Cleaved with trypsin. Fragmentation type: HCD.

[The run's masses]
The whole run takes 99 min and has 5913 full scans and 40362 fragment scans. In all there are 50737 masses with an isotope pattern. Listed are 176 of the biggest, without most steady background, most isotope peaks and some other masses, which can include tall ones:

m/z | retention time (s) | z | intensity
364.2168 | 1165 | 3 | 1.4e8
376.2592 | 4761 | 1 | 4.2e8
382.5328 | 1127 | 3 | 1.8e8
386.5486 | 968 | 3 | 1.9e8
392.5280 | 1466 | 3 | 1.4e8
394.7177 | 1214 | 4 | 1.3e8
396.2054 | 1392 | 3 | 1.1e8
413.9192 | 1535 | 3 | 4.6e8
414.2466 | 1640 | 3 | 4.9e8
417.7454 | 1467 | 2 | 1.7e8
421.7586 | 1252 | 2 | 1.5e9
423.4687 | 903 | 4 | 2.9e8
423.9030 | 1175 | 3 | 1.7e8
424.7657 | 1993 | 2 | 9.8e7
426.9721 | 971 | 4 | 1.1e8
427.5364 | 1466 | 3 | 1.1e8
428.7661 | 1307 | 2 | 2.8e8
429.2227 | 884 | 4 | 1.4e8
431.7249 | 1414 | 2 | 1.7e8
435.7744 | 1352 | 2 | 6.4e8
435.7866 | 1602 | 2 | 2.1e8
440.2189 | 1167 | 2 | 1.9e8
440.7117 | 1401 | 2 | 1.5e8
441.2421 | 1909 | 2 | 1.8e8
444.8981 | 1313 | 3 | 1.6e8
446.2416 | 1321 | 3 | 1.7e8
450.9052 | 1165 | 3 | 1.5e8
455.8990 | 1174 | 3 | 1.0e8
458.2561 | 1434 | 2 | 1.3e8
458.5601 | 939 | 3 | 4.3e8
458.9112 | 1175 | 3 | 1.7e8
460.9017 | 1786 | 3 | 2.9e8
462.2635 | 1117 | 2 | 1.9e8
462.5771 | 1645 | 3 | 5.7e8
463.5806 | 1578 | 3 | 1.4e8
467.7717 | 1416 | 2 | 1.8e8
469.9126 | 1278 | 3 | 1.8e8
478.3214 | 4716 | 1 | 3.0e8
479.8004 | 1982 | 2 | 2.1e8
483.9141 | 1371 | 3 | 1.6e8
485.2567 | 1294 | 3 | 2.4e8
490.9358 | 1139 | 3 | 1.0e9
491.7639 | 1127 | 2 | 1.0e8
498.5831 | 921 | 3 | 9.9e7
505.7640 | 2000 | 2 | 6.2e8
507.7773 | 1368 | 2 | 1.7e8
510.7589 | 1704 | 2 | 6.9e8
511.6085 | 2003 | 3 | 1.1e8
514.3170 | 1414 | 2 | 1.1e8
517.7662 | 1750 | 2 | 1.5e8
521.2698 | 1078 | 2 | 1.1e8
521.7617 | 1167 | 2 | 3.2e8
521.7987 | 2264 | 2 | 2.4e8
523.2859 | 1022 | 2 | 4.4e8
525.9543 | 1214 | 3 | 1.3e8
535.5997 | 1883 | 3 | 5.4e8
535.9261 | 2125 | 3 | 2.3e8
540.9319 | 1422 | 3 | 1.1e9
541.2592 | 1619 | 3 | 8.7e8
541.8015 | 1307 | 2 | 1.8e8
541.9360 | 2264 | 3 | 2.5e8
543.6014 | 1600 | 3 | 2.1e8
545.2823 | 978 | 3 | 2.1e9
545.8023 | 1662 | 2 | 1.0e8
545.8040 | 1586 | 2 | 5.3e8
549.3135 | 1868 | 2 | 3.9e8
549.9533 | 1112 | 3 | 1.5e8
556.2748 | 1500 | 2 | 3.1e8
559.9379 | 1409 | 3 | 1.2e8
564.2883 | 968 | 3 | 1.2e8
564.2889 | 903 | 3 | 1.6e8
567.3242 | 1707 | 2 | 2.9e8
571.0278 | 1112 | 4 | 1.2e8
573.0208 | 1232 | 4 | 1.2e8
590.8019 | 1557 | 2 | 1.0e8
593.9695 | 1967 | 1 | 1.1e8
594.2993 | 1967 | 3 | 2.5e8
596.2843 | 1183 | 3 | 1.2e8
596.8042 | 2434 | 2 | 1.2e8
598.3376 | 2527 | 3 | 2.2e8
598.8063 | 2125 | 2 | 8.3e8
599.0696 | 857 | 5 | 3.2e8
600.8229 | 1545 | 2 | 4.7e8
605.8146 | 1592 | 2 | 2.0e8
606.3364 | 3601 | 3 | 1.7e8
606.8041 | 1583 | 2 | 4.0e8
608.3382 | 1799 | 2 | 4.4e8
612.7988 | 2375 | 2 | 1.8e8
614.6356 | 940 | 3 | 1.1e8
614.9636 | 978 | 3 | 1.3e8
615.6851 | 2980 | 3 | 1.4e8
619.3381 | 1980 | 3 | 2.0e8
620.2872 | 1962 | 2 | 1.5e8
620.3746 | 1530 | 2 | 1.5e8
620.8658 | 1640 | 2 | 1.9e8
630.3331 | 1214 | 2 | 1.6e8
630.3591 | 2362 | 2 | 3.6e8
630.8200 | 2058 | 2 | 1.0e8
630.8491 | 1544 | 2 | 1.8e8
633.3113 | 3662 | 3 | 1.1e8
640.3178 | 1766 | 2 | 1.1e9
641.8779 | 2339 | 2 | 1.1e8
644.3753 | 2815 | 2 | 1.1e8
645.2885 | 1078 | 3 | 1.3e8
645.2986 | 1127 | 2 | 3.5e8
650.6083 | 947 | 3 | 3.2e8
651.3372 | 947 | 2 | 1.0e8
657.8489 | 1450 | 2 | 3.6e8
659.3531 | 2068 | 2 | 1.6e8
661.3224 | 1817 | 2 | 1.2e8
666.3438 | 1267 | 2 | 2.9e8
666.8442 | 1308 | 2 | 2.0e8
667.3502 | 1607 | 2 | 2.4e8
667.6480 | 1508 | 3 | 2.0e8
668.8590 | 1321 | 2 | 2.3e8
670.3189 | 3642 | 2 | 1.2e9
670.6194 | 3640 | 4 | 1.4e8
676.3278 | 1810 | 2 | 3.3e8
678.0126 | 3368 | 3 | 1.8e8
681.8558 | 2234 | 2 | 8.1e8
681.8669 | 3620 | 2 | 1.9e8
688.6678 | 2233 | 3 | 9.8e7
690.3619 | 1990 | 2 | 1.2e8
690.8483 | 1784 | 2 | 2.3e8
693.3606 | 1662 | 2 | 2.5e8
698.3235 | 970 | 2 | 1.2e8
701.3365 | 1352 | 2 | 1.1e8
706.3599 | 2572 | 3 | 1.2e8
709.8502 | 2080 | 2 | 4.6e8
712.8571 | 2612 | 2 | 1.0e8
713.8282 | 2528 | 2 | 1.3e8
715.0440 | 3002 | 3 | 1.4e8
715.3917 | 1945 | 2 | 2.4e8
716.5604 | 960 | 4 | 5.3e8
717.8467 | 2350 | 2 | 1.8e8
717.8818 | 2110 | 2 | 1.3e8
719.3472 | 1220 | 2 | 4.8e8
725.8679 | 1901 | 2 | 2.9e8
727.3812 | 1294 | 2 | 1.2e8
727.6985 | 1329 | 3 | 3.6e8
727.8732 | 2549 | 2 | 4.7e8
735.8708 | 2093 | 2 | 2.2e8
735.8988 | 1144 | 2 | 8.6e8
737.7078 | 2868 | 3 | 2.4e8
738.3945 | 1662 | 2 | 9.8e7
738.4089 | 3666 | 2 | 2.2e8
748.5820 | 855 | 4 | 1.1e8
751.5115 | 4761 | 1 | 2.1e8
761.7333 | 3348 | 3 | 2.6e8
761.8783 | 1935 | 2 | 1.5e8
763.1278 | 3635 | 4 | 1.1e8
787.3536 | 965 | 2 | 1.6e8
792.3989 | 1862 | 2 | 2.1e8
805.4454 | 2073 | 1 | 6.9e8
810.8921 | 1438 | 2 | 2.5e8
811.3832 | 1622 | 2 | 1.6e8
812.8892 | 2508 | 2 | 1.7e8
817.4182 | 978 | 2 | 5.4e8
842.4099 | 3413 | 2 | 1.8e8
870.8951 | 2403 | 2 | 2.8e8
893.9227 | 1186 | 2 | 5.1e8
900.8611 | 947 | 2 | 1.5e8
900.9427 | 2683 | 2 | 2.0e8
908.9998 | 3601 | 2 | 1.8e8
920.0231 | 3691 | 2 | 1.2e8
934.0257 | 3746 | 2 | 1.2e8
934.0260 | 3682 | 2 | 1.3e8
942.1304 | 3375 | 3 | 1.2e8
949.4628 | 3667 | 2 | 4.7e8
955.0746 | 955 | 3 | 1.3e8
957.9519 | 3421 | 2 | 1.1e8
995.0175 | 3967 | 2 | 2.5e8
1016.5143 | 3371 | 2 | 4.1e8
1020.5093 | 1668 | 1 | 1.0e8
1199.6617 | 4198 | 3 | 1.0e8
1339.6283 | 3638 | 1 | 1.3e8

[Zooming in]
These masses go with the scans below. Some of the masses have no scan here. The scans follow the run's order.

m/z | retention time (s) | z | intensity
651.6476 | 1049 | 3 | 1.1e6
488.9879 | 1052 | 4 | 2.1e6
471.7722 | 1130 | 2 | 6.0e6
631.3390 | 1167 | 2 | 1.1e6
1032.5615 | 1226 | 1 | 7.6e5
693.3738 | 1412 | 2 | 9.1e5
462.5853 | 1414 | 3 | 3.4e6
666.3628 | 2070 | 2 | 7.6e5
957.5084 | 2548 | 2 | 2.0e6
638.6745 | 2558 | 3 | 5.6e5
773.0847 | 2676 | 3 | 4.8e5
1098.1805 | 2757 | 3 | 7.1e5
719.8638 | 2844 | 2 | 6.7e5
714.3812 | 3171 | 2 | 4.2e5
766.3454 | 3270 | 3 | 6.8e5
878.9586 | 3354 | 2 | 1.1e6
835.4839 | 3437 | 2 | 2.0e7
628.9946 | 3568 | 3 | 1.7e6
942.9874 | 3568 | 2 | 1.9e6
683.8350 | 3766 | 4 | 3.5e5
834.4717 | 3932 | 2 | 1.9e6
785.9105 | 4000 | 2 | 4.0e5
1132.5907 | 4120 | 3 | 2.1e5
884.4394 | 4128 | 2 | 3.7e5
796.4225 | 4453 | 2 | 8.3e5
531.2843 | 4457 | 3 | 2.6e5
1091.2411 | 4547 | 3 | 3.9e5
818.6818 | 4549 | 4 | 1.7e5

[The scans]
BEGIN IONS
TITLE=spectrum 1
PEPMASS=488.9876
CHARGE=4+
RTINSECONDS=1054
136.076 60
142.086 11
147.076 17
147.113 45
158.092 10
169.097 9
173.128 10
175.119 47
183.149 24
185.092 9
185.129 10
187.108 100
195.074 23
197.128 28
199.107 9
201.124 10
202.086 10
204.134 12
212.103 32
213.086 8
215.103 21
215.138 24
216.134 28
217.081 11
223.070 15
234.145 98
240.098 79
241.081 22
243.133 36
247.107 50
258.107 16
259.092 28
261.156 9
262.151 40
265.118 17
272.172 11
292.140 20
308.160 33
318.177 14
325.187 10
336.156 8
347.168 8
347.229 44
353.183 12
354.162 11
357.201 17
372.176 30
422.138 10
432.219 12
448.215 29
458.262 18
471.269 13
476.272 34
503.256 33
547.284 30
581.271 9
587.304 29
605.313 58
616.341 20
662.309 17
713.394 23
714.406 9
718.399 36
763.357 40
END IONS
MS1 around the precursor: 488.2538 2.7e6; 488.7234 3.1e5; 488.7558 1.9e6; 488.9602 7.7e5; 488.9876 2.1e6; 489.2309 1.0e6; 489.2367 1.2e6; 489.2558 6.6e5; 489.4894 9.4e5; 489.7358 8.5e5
Candidates:
#1 EYM[Oxidation]TGPTHGIHPLANGGGK (90%)
Ion assignments: {"y2-NH3": 187.108, "immonium Y": 136.076, "y1": 147.113, "y6": 503.256, "y8": 713.394, "y7": 616.341, "a2": 265.118, "y8 2+": 357.201, "y4": 318.177, "y5": 432.219, "y2": 204.134, "b3-H2O": 422.138, "y3": 261.156}

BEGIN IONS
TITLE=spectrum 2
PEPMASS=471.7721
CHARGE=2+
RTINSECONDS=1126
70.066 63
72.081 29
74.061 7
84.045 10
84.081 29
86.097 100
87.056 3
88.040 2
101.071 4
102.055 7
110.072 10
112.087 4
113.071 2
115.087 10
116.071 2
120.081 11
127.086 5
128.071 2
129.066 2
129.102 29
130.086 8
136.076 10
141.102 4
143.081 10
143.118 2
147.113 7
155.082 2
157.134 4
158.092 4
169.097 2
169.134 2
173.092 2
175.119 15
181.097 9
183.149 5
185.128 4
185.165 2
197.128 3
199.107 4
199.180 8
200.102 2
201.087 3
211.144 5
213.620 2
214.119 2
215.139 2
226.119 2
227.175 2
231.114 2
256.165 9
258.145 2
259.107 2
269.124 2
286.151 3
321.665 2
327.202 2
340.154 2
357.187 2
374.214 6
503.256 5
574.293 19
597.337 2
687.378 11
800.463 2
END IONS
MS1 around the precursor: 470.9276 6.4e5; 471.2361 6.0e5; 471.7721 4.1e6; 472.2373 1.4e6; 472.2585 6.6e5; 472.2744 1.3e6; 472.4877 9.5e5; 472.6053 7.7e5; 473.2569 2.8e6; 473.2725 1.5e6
Candidates:
#1 AALLAEAQR (99%)
Ion assignments: {"immonium L/I": 86.097, "y5": 574.293, "y1": 175.119, "y6": 687.378, "a2": 115.087, "immonium E-H2O": 84.045, "b2": 143.081, "b3": 256.165, "immonium E": 102.055, "y3": 374.214, "y4": 503.256, "immonium R-NH3": 112.087, "immonium Q": 101.071, "y1-NH3": 158.092, "y2-NH3": 286.151, "y7": 800.463, "y3-NH3": 357.187}

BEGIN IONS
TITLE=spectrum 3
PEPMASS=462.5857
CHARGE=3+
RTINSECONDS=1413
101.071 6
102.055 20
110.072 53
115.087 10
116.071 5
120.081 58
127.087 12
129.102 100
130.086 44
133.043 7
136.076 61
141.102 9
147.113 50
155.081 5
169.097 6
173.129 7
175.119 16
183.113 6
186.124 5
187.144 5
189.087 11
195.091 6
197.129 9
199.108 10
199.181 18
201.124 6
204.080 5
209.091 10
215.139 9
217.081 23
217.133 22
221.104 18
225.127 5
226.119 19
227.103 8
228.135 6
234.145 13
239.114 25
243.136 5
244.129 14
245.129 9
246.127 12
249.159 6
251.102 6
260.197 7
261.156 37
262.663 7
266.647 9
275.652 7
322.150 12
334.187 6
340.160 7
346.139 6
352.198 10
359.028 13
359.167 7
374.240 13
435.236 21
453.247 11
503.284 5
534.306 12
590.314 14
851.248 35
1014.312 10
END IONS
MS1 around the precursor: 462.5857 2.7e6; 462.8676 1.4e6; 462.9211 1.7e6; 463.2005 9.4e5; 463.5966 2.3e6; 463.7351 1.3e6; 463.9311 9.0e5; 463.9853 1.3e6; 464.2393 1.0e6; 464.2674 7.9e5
Candidates:
#1 ITHTVPFSEINK (99%)
Ion assignments: {"y1-H2O": 129.102, "immonium F": 120.081, "immonium H": 110.072, "y1": 147.113, "y1-NH3": 130.086, "y2": 261.156, "b4-H2O": 435.236, "immonium E": 102.055, "y5": 590.314, "y2-NH3": 244.129, "y3": 374.240, "b5-H2O": 534.306, "internal-THT-H2O": 322.150, "b4": 453.247, "b3": 352.198, "b2-H2O": 197.129, "b2": 215.139, "internal-THT": 340.160, "b3-H2O": 334.187, "a2": 187.144, "y4": 503.284, "y4-H2O 2+": 243.136}

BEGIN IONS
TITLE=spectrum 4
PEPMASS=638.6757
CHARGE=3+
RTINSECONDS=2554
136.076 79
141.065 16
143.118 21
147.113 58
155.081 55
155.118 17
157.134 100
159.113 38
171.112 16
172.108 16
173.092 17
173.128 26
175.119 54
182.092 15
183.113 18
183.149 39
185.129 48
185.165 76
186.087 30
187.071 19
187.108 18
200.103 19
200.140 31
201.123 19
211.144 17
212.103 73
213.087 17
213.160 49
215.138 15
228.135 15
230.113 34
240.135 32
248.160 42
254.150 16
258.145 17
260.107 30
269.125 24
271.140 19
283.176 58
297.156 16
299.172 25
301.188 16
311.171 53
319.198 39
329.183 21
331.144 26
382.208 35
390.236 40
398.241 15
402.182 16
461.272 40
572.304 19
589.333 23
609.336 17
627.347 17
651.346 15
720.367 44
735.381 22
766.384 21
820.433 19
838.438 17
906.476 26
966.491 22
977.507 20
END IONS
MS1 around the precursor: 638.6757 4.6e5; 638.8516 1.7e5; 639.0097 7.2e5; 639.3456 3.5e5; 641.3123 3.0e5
Candidates:
#1 VLGQTQPGGVASVMQAAATK (99%)
Ion assignments: {"a2": 185.165, "internal-PGG": 212.103, "y1": 147.113, "internal-PGGV": 311.171, "b2": 213.160, "y7": 720.367, "y2": 248.160, "y4": 390.236, "y5": 461.272, "y3": 319.198, "internal-PGGVA": 382.208, "internal-VAS-H2O": 240.135, "internal-MQA": 331.144, "y9": 906.476, "internal-LGQ": 299.172, "y6": 589.333, "y10": 977.507, "b9-H2O": 820.433, "internal-QAA": 271.140, "y6-NH3": 572.304, "y4-NH3 2+": 187.108, "b6": 627.347, "internal-VAS": 258.145, "b9": 838.438, "b6-H2O": 609.336, "internal-MQAA": 402.182, "y3-H2O": 301.188, "internal-GVA": 228.135, "b4": 398.241}

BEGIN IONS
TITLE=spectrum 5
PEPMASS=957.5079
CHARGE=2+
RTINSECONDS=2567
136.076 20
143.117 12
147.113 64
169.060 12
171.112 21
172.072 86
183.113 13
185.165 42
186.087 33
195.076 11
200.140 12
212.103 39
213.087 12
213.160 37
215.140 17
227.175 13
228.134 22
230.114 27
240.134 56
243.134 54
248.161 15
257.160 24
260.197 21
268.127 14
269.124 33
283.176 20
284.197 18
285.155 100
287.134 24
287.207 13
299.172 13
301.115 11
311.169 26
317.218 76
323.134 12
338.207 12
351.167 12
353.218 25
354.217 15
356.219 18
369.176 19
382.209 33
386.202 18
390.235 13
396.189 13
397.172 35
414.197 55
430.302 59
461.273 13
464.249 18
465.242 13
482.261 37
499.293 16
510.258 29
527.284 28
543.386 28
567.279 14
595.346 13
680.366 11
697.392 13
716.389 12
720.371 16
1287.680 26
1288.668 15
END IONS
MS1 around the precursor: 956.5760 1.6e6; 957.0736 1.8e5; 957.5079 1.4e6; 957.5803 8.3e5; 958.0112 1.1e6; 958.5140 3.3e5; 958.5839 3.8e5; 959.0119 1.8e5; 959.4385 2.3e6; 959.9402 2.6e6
Same neutral mass as scan 4, at another charge and at about the same time. Shared peaks include that scan's b2, y1, y2, y4, y5 and y7.
Candidates:
#1 VLGQTQPGGVASVMQAAATK (90%)
Ion assignments: {"y1": 147.113, "a2": 185.165, "b5-NH3": 482.261, "b2": 213.160, "y14": 1287.680, "y7": 720.371, "y2": 248.161, "y4": 390.235, "y5": 461.273}

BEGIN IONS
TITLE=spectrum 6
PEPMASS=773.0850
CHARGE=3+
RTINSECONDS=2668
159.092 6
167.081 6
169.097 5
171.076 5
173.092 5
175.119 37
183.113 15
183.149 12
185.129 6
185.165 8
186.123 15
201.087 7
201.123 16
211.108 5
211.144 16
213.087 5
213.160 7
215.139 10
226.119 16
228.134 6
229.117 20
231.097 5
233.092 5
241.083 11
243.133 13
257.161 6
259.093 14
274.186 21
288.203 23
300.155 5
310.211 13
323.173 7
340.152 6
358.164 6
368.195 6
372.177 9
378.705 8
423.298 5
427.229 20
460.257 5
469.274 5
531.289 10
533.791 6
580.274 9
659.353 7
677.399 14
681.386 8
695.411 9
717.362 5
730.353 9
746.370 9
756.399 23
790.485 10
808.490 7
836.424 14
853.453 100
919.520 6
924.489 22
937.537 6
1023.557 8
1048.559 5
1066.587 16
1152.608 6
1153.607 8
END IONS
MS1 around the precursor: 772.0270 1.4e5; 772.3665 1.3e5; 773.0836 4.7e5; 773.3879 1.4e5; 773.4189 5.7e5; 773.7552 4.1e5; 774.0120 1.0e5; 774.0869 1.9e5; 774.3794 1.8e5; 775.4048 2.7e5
Candidates:
#1 EAGKPLVIEEVEVAPPQAGEVR (99%)
Ion assignments: {"y8": 853.453, "y1": 175.119, "y7": 756.399, "y9": 924.489, "y2": 274.186, "internal-EV": 229.117, "y8 2+": 427.229, "b10": 1066.587, "internal-EV-CO": 201.123, "internal-PL": 211.144, "internal-PQ": 226.119, "internal-GK": 186.123, "y8-NH3": 836.424, "b7-H2O": 677.399, "internal-EE": 259.093, "internal-IE": 243.133, "internal-PLV": 310.211, "internal-PL-CO": 183.149, "internal-EE-H2O": 241.083, "internal-IE-CO": 215.139, "y5": 531.289, "b8-H2O": 790.485, "b7": 695.411, "y14-H2O 2+": 746.370, "internal-IEE": 372.177, "internal-PPQAGE": 580.274, "y11 13C": 1153.607, "internal-LV-CO": 185.165, "y7 2+": 378.705, "y10": 1023.557, "internal-PLVIEE": 681.386, "y6": 659.353, "b8": 808.490, "internal-LV": 213.160, "internal-PPQ": 323.173, "b2": 201.087, "b9": 937.537, "y11": 1152.608, "y2-NH3": 257.161, "internal-EEV-H2O": 340.152, "b10 2+": 533.791, "b4-H2O": 368.195, "b9-H2O": 919.520, "internal-EEV": 358.164, "internal-EVA": 300.155, "y4": 460.257, "internal-AP": 169.097, "b10-H2O": 1048.559, "b9 2+": 469.274, "internal-PLVI": 423.298, "internal-EE-CO": 231.097, "internal-EV-H2O": 211.108, "a2": 173.092}

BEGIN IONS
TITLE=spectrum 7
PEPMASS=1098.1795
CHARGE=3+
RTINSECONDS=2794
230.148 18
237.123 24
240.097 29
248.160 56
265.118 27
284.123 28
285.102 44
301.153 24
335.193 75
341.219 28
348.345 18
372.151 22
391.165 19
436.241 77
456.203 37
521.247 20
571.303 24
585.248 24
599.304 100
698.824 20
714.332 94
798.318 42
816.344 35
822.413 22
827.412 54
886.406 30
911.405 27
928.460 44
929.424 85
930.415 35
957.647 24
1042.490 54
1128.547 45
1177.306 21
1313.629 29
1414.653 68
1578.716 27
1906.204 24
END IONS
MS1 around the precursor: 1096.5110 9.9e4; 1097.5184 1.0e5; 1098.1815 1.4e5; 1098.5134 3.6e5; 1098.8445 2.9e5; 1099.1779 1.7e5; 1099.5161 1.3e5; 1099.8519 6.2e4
Candidates:
#1 HM[Oxidation]K[Carbamyl]EGSSIINSTSVNAYTGQAETLDYTSTK (90%)
Ion assignments: {"y5": 599.304, "y6": 714.332, "b8": 929.424, "y4": 436.241, "y3": 335.193, "y13": 1414.653, "y2": 248.160, "y7": 827.412, "b9": 1042.490, "y10": 1128.547, "y8": 928.460, "b2": 285.102, "b7-H2O": 798.318, "b3": 456.203, "b7": 816.344, "y12": 1313.629, "b4-H2O 2+": 284.123, "internal-IIN": 341.219, "b8-H2O": 911.405, "internal-YT": 265.118, "internal-YT-CO": 237.123, "internal-K[Carbamyl]E": 301.153, "b4": 585.248, "b4-CH4SO": 521.247, "y13-H2O 2+": 698.824, "y2-H2O": 230.148}

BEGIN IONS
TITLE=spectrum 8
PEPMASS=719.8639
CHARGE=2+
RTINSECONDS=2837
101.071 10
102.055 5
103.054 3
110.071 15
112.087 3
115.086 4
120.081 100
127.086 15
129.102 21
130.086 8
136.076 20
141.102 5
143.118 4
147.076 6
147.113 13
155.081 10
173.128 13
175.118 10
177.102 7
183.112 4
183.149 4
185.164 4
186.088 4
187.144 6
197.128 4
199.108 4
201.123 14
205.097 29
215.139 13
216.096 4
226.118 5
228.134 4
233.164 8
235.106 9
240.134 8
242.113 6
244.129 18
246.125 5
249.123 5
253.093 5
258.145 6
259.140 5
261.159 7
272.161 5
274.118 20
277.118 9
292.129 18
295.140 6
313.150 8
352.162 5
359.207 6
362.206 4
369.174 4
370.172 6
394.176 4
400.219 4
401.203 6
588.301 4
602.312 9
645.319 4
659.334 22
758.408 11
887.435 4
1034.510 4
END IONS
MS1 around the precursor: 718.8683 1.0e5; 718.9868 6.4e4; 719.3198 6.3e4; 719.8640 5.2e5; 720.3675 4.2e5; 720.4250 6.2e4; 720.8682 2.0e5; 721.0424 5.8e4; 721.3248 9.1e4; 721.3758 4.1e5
Candidates:
#1 FGSLFEVGPSQE[Methyl]K (85%)
Ion assignments: {"immonium F": 120.081, "b2": 205.097, "y6": 659.334, "y1-H2O": 129.102, "b3-H2O": 274.118, "b3": 292.129, "internal-GP-CO": 127.086, "internal-SL": 201.123, "internal-SL-CO": 173.128, "y1": 147.113, "y7": 758.408, "internal-GP": 155.081, "immonium Q": 101.071, "y5": 602.312, "internal-FE": 277.118, "internal-LF-CO": 233.164, "internal-GSL-H2O": 240.134, "y1-NH3": 130.086, "internal-PSQ": 313.150, "internal-LF": 261.159, "a2": 177.102, "y3-NH3": 401.203, "internal-GPSQ": 370.172, "internal-GSL": 258.145, "internal-GPS": 242.113, "internal-PSQ-H2O": 295.140, "immonium E": 102.055, "internal-FE-CO": 249.123, "y2-H2O": 272.161, "internal-SQ": 216.096, "internal-SL-H2O": 183.112, "y3-H2O": 400.219, "y9": 1034.510}

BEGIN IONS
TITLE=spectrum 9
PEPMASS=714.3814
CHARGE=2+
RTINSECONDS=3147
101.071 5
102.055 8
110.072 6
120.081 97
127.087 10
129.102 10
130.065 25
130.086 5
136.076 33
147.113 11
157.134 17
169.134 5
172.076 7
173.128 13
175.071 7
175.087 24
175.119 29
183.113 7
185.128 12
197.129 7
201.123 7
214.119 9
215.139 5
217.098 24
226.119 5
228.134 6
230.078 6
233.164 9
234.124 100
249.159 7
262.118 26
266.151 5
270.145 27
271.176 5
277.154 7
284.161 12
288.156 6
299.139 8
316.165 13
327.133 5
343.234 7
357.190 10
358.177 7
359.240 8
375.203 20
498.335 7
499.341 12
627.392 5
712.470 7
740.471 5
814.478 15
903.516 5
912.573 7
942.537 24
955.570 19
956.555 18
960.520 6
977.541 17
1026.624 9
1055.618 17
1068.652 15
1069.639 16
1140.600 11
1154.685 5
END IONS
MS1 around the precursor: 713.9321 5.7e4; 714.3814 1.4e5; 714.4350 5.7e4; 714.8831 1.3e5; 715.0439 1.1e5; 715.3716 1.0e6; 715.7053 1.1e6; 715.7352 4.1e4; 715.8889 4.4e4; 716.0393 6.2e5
Candidates:
#1 SSLYYVNLEAIR (99%)
Ion assignments: {"immonium Y": 136.076, "y1": 175.119, "b3-H2O": 270.145, "y8": 977.541, "y7": 814.478, "y9": 1140.600, "immonium E": 102.055, "y3": 359.240, "b2": 175.071, "y8-NH3": 960.520, "b3": 288.156, "y2-NH3": 271.176}
Probable co-eluting peptide: NFLAGEEDNVISQVERPVK [z=3] - y1 147.113, b2 262.118, y3 343.234, b3 375.203, y8 942.537, y9 1055.618, y10 1154.685

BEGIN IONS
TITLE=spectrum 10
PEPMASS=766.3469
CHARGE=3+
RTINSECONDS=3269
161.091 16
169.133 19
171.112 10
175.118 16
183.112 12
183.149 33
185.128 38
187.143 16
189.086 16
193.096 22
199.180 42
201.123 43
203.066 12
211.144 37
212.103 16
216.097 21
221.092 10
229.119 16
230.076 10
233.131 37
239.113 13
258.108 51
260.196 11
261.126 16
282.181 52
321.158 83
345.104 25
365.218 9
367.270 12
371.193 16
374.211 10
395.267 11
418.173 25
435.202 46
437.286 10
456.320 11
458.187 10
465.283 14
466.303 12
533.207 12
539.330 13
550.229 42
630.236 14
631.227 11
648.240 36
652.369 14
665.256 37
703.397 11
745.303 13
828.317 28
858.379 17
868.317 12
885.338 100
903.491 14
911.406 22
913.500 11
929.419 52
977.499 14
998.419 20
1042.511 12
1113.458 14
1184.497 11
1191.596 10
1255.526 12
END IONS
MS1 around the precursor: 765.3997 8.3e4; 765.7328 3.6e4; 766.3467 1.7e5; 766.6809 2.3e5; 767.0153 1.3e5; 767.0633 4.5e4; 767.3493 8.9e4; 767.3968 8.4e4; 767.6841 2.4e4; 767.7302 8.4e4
Candidates:
#1 TSDSQEPLAIAADIGYDDNC[Propionamide]K (75%)
Ion assignments: {"y7": 885.338, "y2": 321.158, "internal-PLA": 282.181, "b9": 929.419, "internal-QE": 258.108, "y3": 435.202, "internal-DI-CO": 201.123, "y4": 550.229, "internal-LA": 185.128, "internal-PL": 211.144, "y5": 665.256, "b6": 648.240, "internal-PL-CO": 183.149, "y6": 828.317, "y3-NH3": 418.173, "internal-DDN": 345.104, "b9-H2O": 911.406, "internal-GY-CO": 193.096, "internal-SQ": 216.097, "y8": 998.419, "b8": 858.379, "internal-DI": 229.119, "internal-IAAD": 371.193, "a2": 161.091, "b2": 189.086, "y9": 1113.458, "b6-H2O": 630.236, "b7": 745.303, "y4-NH3": 533.207, "b10": 1042.511, "internal-PLAIA": 466.303, "y7-NH3": 868.317, "internal-SD": 203.066, "y11": 1255.526, "y10": 1184.497, "b6-NH3": 631.227, "internal-PLAI": 395.267, "internal-DN": 230.076, "internal-GY": 221.092, "internal-IG": 171.112}

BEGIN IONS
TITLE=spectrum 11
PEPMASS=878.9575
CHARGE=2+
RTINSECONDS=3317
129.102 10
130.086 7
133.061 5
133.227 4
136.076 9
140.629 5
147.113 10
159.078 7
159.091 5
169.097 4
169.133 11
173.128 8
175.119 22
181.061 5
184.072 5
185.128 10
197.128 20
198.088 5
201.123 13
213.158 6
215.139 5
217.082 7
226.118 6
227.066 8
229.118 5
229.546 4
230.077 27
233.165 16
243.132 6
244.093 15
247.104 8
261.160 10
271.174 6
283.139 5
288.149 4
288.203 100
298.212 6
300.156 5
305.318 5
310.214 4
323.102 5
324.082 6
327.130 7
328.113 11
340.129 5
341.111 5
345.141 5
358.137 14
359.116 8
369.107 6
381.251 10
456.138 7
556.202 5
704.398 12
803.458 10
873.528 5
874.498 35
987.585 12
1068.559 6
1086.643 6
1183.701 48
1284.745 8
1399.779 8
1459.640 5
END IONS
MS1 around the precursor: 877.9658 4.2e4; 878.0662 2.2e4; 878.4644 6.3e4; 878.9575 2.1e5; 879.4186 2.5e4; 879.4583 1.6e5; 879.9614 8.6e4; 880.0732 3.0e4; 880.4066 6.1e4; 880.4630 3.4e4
Candidates: no confident match

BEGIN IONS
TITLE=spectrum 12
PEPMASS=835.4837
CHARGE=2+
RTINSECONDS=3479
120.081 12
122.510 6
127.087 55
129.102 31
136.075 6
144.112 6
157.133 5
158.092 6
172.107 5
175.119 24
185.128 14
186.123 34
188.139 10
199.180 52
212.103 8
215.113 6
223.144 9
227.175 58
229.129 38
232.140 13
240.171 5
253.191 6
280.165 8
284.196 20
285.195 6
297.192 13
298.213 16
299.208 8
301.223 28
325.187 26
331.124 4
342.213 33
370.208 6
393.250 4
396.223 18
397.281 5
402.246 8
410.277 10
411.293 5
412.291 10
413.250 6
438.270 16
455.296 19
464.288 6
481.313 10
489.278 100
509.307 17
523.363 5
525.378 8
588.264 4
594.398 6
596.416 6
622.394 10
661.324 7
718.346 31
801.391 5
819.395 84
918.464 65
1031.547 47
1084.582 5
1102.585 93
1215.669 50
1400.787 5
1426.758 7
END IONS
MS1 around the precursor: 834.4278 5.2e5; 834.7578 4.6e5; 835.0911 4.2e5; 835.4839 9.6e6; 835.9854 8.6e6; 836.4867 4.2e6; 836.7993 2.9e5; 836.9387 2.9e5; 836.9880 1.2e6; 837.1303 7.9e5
Candidates:
#1 LLGK[Carbamyl]IALVTGGDSGIGR (45%)
#2 LIGK[Carbamyl]IALVTGGDSGIGR (45%)
I/L variants: identical fragment masses.
Ion assignments (best match): {"y5": 489.278, "y12": 1102.585, "y9": 819.395, "y10": 918.464, "b2": 227.175, "a2": 199.180, "y13": 1215.669, "y11": 1031.547, "internal-GK[Carbamyl]": 229.129, "internal-LGK[Carbamyl]": 342.213, "y8": 718.346, "y1": 175.119, "b3": 284.196, "b4": 455.296, "internal-IAL": 298.213, "b4-NH3": 438.270, "internal-IA": 185.128, "y2": 232.140, "b6-NH3": 622.394, "y4": 402.246, "y7": 661.324, "y15-NH3": 1426.758, "y2-NH3": 215.113, "internal-GK[Carbamyl]IA": 413.250, "y1-NH3": 158.092, "internal-IALV": 397.281, "internal-IA-CO": 157.133, "y12-H2O": 1084.582, "y9-H2O": 801.391, "internal-TGGD": 331.124}

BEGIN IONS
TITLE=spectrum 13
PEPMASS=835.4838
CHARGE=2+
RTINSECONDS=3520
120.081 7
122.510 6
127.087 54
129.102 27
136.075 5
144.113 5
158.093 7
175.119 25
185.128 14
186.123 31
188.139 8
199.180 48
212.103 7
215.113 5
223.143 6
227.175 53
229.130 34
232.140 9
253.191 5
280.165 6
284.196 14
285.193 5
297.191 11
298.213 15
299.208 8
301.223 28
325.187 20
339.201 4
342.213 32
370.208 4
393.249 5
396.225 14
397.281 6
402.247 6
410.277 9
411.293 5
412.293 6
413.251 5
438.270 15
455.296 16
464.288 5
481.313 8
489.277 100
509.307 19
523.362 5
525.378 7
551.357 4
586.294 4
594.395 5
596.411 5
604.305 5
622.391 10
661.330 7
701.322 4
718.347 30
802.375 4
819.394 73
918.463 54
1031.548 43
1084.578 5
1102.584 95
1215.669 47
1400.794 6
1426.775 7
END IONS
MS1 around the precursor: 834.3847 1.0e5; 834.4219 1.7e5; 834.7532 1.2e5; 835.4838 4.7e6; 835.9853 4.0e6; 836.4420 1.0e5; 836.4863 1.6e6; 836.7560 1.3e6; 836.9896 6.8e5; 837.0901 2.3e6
Candidates:
#1 LLGK[Carbamyl]IALVTGGDSGIGR (45%)
#2 LIGK[Carbamyl]IALVTGGDSGIGR (45%)
I/L variants: identical fragment masses.
Ion assignments (best match): {"y5": 489.277, "y12": 1102.584, "y9": 819.394, "y10": 918.463, "b2": 227.175, "a2": 199.180, "y13": 1215.669, "y11": 1031.548, "internal-GK[Carbamyl]": 229.130, "internal-LGK[Carbamyl]": 342.213, "y8": 718.347, "y1": 175.119, "b4": 455.296, "b4-NH3": 438.270, "internal-IAL": 298.213, "b3": 284.196, "internal-IA": 185.128, "b6-NH3": 622.391, "y2": 232.140, "y7": 661.330, "y15-NH3": 1426.775, "y1-NH3": 158.093, "y4": 402.247, "internal-IALV": 397.281, "internal-K[Carbamyl]I": 285.193, "y12-H2O": 1084.578, "y2-NH3": 215.113, "internal-GK[Carbamyl]IA": 413.251, "y6": 604.305, "y9-NH3": 802.375, "y6-H2O": 586.294, "y8-NH3": 701.322, "b5-NH3": 551.357}

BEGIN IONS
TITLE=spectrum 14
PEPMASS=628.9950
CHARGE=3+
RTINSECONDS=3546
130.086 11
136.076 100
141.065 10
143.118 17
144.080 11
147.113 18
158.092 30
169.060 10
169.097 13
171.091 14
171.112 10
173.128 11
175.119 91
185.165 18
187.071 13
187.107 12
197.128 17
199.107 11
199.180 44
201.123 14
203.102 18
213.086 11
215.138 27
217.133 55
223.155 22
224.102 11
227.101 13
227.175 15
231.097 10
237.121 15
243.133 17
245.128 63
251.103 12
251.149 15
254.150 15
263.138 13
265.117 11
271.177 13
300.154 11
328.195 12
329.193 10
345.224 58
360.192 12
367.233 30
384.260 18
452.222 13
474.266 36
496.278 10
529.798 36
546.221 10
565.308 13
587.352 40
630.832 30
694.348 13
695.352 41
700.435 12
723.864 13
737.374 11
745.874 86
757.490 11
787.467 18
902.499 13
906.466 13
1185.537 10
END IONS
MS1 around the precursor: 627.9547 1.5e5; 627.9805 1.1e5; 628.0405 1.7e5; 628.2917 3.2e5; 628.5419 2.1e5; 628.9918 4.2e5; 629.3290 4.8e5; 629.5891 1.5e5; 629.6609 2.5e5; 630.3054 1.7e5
Candidates:
#1 [Gln->pyro-Glu]-QGLITESDRDSIIEGLR (99%)
Ion assignments: {"y1": 175.119, "y13 2+": 745.874, "y3": 345.224, "internal-LI-CO": 199.180, "y12 2+": 695.352, "y5": 587.352, "y4": 474.266, "y9 2+": 529.798, "y1-NH3": 158.092, "y11 2+": 630.832, "internal-IT": 215.138, "y7": 787.467, "internal-TE-CO": 203.102, "internal-IE": 243.133, "internal-GL-CO": 143.118, "internal-IT-H2O": 197.128, "a3": 254.150, "internal-LI": 227.175, "internal-SI": 201.123, "internal-EG": 187.071, "y2-NH3": 271.177, "y8": 902.499, "y6": 700.435, "y3-NH3": 328.195, "internal-IEG": 300.154, "internal-TE-H2O": 213.086, "b3-NH3": 265.117, "internal-SI-CO": 173.128, "internal-TE": 231.097, "b2": 169.060, "internal-GL": 171.112, "a2": 141.065, "b11": 1185.537, "b5": 496.278}

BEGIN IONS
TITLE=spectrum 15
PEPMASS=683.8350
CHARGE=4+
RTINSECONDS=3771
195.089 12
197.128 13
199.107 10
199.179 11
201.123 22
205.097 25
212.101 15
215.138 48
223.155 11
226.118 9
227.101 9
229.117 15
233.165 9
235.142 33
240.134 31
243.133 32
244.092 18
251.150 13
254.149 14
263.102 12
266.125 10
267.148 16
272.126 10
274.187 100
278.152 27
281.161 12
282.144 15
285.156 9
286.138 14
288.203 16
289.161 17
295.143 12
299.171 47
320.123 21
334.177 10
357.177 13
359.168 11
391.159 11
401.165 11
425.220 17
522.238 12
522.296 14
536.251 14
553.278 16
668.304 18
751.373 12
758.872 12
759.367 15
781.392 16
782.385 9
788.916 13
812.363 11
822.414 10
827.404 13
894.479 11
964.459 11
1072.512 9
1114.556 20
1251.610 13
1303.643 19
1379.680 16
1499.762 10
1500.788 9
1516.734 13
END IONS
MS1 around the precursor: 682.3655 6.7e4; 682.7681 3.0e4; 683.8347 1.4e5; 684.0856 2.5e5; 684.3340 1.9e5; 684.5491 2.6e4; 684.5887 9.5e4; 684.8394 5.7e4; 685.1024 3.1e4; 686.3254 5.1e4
Candidates:
#1 NAIEAGFDGVEIHGAHGYLLDQFMK (90%)
Ion assignments: {"b3": 299.171, "y2": 278.152, "internal-GFD": 320.123, "y9": 1114.556, "y5": 668.304, "y3": 425.220, "y12": 1379.680, "y4": 553.278, "y6": 781.392, "y13 2+ 13C": 759.367, "b3-NH3": 282.144, "y4-NH3": 536.251, "internal-GVE": 286.138, "y10": 1251.610, "internal-LDQ": 357.177, "y13": 1516.734, "y13 2+": 758.872, "b3-H2O": 281.161, "y7": 894.479, "internal-DGVE": 401.165, "internal-DQF": 391.159, "internal-HGA": 266.125, "internal-GYL": 334.177}

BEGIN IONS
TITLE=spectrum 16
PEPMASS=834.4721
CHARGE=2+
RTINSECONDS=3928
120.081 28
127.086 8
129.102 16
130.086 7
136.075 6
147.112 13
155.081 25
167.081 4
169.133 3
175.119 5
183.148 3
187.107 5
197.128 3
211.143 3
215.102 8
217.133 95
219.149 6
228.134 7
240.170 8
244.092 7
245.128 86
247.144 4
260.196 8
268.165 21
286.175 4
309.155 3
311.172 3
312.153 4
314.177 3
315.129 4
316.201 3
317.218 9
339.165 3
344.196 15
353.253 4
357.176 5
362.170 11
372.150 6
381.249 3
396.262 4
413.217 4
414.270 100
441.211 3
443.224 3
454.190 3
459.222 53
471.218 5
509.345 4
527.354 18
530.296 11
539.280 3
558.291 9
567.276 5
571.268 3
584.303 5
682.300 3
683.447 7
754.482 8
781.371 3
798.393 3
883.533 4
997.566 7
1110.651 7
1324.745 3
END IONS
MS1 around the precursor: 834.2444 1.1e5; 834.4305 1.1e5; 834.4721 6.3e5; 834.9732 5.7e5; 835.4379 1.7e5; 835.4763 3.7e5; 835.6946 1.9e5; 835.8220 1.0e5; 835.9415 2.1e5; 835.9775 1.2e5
Candidates: no reliable match

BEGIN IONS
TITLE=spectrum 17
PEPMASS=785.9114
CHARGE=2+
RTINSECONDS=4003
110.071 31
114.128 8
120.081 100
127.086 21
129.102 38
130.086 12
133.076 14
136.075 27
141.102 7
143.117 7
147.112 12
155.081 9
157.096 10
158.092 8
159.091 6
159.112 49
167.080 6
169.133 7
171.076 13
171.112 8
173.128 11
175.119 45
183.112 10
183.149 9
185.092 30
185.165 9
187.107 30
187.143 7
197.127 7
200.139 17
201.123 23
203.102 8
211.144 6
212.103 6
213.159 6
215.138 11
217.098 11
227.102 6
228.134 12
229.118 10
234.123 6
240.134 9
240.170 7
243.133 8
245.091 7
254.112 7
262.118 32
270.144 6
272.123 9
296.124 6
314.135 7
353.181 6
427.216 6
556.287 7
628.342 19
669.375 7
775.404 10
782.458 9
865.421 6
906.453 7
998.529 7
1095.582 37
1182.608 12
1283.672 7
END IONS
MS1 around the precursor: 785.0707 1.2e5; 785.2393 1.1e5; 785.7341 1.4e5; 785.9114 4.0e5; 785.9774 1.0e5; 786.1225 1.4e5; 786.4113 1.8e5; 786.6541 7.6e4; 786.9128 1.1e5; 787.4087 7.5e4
Candidates:
#1 SVTTSPSELLSFFR (99%)
Ion assignments: {"immonium F": 120.081, "a2": 159.112, "y1": 175.119, "y9": 1095.582, "b2": 187.107, "y10": 1182.608, "internal-SPS": 272.123, "y6": 782.458, "y1-NH3": 158.092, "y11": 1283.672, "y4": 556.287, "internal-SPS-H2O": 254.112, "y5": 669.375, "internal-PSE": 314.135, "y8": 998.529, "b3-H2O": 270.144, "internal-PSEL": 427.216, "internal-PSE-H2O": 296.124}

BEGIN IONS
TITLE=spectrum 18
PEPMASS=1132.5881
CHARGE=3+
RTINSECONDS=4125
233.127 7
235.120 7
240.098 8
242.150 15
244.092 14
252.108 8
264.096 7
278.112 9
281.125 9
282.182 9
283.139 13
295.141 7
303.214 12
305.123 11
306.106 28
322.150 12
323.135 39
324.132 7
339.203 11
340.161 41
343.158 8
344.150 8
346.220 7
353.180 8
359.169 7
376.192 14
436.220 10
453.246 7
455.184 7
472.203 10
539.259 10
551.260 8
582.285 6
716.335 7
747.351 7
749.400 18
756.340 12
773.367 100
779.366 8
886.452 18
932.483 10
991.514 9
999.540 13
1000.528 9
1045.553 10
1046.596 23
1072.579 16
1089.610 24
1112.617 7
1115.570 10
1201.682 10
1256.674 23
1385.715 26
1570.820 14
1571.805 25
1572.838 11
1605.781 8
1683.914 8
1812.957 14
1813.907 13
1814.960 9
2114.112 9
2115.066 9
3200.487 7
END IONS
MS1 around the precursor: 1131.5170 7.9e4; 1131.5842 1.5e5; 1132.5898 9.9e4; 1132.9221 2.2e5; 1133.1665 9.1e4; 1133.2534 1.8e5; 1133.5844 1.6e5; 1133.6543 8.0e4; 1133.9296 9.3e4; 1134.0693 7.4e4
Candidates:
#1 NPQLQDLDIFVNSVEIK[Carbamidomethyl]EGSLLLPHYNSR (20%)
#2 NPQLQDLDIFVNSVEIK[Carbamidomethyl]EGSILLPHYNSR (20%)
I/L variants: identical fragment masses.
Ion assignments (best match): {"y6": 773.367, "b3": 340.161, "b3-NH3": 323.135, "y12": 1385.715, "y11": 1256.674, "y7": 886.452, "internal-QL": 242.150, "y13": 1570.820, "y3": 376.192, "y15": 1812.957, "internal-QD": 244.092, "y8": 999.540, "b3-H2O": 322.150, "y6-NH3": 756.340, "internal-PQL": 339.203, "b4-NH3": 436.220, "internal-QDLD": 472.203, "y4": 539.259, "y17-NH3 2+": 991.514, "internal-YN": 278.112, "y14": 1683.914, "y9": 1112.617, "internal-PH": 235.120, "y3-NH3": 359.169, "b4": 453.246, "internal-PQLQD": 582.285}

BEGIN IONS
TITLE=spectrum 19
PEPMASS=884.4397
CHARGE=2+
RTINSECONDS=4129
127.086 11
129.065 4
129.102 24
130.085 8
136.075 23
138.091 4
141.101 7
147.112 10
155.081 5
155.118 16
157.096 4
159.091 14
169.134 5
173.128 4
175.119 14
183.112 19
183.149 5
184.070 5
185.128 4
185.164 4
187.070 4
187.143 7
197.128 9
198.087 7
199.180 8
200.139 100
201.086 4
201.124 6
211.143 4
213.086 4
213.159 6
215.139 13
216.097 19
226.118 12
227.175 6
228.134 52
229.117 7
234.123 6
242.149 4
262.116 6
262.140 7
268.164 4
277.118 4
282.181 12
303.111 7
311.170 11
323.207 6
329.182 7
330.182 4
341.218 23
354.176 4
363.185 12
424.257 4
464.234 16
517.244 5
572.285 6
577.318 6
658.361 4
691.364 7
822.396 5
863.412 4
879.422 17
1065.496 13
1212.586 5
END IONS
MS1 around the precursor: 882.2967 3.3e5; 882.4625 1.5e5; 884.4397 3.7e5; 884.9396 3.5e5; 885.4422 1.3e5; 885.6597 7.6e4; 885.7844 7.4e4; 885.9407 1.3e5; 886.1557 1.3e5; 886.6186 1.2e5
Candidates:
#1 NLLTNFWGMNLTTDK (99%)
Ion assignments: {"a2": 200.139, "b2": 228.134, "y1-H2O": 129.102, "b3": 341.218, "internal-TN": 216.097, "y8": 879.422, "y4": 464.234, "immonium W": 159.091, "internal-LT": 215.139, "y9": 1065.496, "y3": 363.185, "internal-LTN-H2O": 311.170, "y1": 147.112, "internal-LT-H2O": 197.128, "y1-NH3": 130.085, "internal-LL-CO": 199.180, "internal-GMN": 303.111, "y2": 262.140, "y6": 691.364, "internal-LT-CO": 187.143, "internal-TN-H2O": 198.087, "internal-LTN": 329.182, "internal-NF-CO": 234.123, "internal-LL": 227.175, "internal-NF": 262.116, "y5": 577.318, "b3-H2O": 323.207, "y7": 822.396, "y10": 1212.586, "b4-H2O": 424.257}

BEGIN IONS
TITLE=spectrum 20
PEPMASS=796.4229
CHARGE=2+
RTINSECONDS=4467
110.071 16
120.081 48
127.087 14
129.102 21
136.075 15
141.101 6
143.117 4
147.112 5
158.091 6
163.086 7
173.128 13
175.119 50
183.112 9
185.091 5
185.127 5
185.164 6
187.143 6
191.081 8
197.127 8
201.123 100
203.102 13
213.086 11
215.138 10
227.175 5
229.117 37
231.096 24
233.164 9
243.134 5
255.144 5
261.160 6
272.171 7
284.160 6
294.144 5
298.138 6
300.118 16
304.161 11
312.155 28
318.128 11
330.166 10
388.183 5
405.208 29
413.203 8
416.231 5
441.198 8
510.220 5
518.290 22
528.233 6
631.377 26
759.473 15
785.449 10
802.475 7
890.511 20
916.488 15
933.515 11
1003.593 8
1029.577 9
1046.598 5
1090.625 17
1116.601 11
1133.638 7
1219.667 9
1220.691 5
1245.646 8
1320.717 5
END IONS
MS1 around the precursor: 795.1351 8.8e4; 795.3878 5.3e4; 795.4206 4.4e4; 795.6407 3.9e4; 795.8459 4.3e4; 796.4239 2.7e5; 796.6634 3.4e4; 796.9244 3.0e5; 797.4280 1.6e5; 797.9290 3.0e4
Candidates:
#1 DLTESLMK[Carbamyl]ILTER (90%)
Ion assignments: {"a2": 201.123, "y1": 175.119, "b2": 229.117, "y3": 405.208, "b3-H2O": 312.155, "y5": 631.377, "internal-TE": 231.096, "y4": 518.290, "internal-TES-H2O": 300.118, "y7-NH3": 916.488, "internal-TE-CO": 203.102, "y7": 933.515, "internal-TE-H2O": 213.086, "internal-TES": 318.128, "y9-NH3": 1116.601, "y2": 304.161, "b3": 330.166, "y6-NH3": 785.449, "internal-LT": 215.138, "y8-NH3": 1029.577, "internal-LT-H2O": 197.127, "b4-H2O": 441.198, "y10-NH3": 1245.646, "y6": 802.475, "y9": 1133.638, "b5-H2O": 528.233, "y1-NH3": 158.091, "internal-LT-CO": 187.143, "y8": 1046.598, "internal-LMK[Carbamyl]": 416.231, "y3-NH3": 388.183, "internal-IL": 227.175}

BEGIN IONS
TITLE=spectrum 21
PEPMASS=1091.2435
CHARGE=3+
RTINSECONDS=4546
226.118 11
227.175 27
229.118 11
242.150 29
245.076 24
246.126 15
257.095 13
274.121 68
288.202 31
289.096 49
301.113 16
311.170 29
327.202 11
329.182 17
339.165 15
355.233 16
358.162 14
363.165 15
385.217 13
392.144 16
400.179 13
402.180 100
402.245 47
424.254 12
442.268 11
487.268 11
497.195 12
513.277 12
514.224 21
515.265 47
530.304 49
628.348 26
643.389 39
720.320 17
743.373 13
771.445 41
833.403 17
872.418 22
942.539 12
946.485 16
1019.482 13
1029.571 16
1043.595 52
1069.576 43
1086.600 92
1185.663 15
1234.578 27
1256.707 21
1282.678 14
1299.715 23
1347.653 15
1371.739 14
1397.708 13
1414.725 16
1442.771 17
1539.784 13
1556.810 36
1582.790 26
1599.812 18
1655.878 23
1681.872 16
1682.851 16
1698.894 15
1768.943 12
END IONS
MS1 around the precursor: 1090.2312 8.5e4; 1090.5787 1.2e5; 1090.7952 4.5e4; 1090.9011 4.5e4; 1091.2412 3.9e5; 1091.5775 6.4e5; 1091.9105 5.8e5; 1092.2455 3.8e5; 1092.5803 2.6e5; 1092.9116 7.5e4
Candidates:
#1 LC[Carbamidomethyl]QLLDEFSQILIVNADNVGSK[Carbamyl]QLQNIR (90%)
Ion assignments: {"b3": 402.180, "y9": 1086.600, "b2": 274.121, "internal-C[Carbamidomethyl]Q": 289.096, "y4": 530.304, "b4": 515.265, "y3": 402.245, "y9-NH3": 1069.576, "y6": 771.445, "y5": 643.389, "b13-NH3": 1556.810, "y2": 288.202, "internal-SQI-H2O": 311.170, "internal-QL": 242.150, "internal-LL": 227.175, "b10": 1234.578, "y14-NH3": 1582.790, "b5": 628.348, "internal-DE": 245.076, "y11": 1299.715, "b14-NH3": 1655.878, "b7": 872.418, "y14": 1599.812, "internal-SQI": 329.182, "internal-QLL": 355.233, "internal-DEF": 392.144, "y15-NH3": 1681.872, "y8": 1029.571, "internal-NAD": 301.113, "y12": 1414.725, "a2": 246.126, "b11": 1347.653, "y15": 1698.894, "internal-FSQ": 363.165, "y10": 1185.663, "y11-NH3": 1282.678, "internal-LDE": 358.162, "y3-NH3": 385.217, "y12-NH3": 1397.708, "b8": 1019.482, "internal-VNAD": 400.179, "b6": 743.373, "y7": 942.539, "b15-H2O": 1768.943, "y4-NH3": 513.277, "internal-SQIL": 442.268, "internal-IVN": 327.202, "a4": 487.268, "internal-LD": 229.118}

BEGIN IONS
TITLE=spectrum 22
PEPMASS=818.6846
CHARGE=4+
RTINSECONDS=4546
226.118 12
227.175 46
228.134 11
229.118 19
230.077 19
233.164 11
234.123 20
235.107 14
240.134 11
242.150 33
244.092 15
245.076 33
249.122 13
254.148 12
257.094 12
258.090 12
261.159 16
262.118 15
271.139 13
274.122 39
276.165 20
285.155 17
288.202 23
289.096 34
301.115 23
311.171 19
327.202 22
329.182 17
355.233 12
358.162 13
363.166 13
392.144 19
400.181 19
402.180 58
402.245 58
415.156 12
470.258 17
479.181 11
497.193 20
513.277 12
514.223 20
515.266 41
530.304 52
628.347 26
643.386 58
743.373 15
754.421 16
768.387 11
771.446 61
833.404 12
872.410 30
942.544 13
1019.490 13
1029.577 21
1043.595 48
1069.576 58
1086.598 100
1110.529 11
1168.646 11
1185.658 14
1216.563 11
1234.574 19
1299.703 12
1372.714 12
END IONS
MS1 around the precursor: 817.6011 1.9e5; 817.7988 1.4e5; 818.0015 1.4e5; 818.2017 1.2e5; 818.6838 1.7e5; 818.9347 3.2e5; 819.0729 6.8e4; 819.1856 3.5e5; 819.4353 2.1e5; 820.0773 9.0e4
Same neutral mass as scan 21, in a different charge state and at about the same time. Recurring here: that scan's y4, y5, y6, y7, y8, y9, y10 and y11.
Candidates:
#1 LC[Carbamidomethyl]QLLDEFSQILIVNADNVGSK[Carbamyl]QLQNIR (90%)
Ion assignments: {"y9": 1086.598, "y6": 771.446, "y9-NH3": 1069.576, "b3": 402.180, "y5": 643.386, "y3": 402.245, "y4": 530.304, "internal-LL": 227.175, "b4": 515.266, "b2": 274.122, "internal-C[Carbamidomethyl]Q": 289.096, "internal-QL": 242.150, "internal-DE": 245.076, "b7": 872.410, "b5": 628.347, "y2": 288.202, "internal-NAD": 301.115, "internal-IVN": 327.202, "y8": 1029.577, "internal-VNAD": 400.181, "internal-DEF": 392.144, "internal-SQI-H2O": 311.171, "internal-DN": 230.077, "b10": 1234.574, "internal-LD": 229.118, "internal-SQI": 329.182, "internal-VNA": 285.155, "internal-QLLD": 470.258, "y6-NH3": 754.421, "b6": 743.373, "internal-FS": 235.107, "y10": 1185.658, "y7": 942.544, "internal-LDE": 358.162, "internal-FSQ": 363.166, "internal-NVG": 271.139, "b8": 1019.490, "y4-NH3": 513.277, "y11": 1299.703, "internal-NADN": 415.156, "internal-QLL": 355.233, "y10-NH3": 1168.646, "b10-H2O": 1216.563, "internal-NI": 228.134}

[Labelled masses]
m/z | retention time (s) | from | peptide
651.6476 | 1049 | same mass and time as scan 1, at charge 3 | EYM[Oxidation]TGPTHGIHPLANGGGK
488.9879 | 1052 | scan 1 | EYM[Oxidation]TGPTHGIHPLANGGGK
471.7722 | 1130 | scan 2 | AALLAEAQR
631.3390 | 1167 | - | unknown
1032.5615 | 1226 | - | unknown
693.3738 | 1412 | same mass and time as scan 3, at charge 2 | ITHTVPFSEINK
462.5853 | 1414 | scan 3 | ITHTVPFSEINK
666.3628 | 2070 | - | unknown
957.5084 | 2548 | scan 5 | VLGQTQPGGVASVMQAAATK
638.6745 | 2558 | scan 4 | VLGQTQPGGVASVMQAAATK
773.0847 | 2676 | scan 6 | EAGKPLVIEEVEVAPPQAGEVR
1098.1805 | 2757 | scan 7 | HM[Oxidation]K[Carbamyl]EGSSIINSTSVNAYTGQAETLDYTSTK
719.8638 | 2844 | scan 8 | FGSLFEVGPSQE[Methyl]K
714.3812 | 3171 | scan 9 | SSLYYVNLEAIR
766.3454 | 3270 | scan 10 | TSDSQEPLAIAADIGYDDNC[Propionamide]K (uncertain)
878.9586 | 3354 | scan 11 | unknown
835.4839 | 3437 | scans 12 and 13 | LLGK[Carbamyl]IALVTGGDSGIGR (I or L uncertain)
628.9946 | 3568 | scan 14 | [Gln->pyro-Glu]-QGLITESDRDSIIEGLR
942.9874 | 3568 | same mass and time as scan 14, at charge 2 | [Gln->pyro-Glu]-QGLITESDRDSIIEGLR
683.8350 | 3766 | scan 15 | NAIEAGFDGVEIHGAHGYLLDQFMK
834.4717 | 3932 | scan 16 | unknown
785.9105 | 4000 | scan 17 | SVTTSPSELLSFFR
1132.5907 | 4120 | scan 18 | NPQLQDLDIFVNSVEIK[Carbamidomethyl]EGSLLLPHYNSR (only a guess)
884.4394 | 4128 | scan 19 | NLLTNFWGMNLTTDK
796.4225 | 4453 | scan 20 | DLTESLMK[Carbamyl]ILTER
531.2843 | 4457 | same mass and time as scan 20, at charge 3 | DLTESLMK[Carbamyl]ILTER
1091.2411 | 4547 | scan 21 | LC[Carbamidomethyl]QLLDEFSQILIVNADNVGSK[Carbamyl]QLQNIR
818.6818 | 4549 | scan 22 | LC[Carbamidomethyl]QLLDEFSQILIVNADNVGSK[Carbamyl]QLQNIR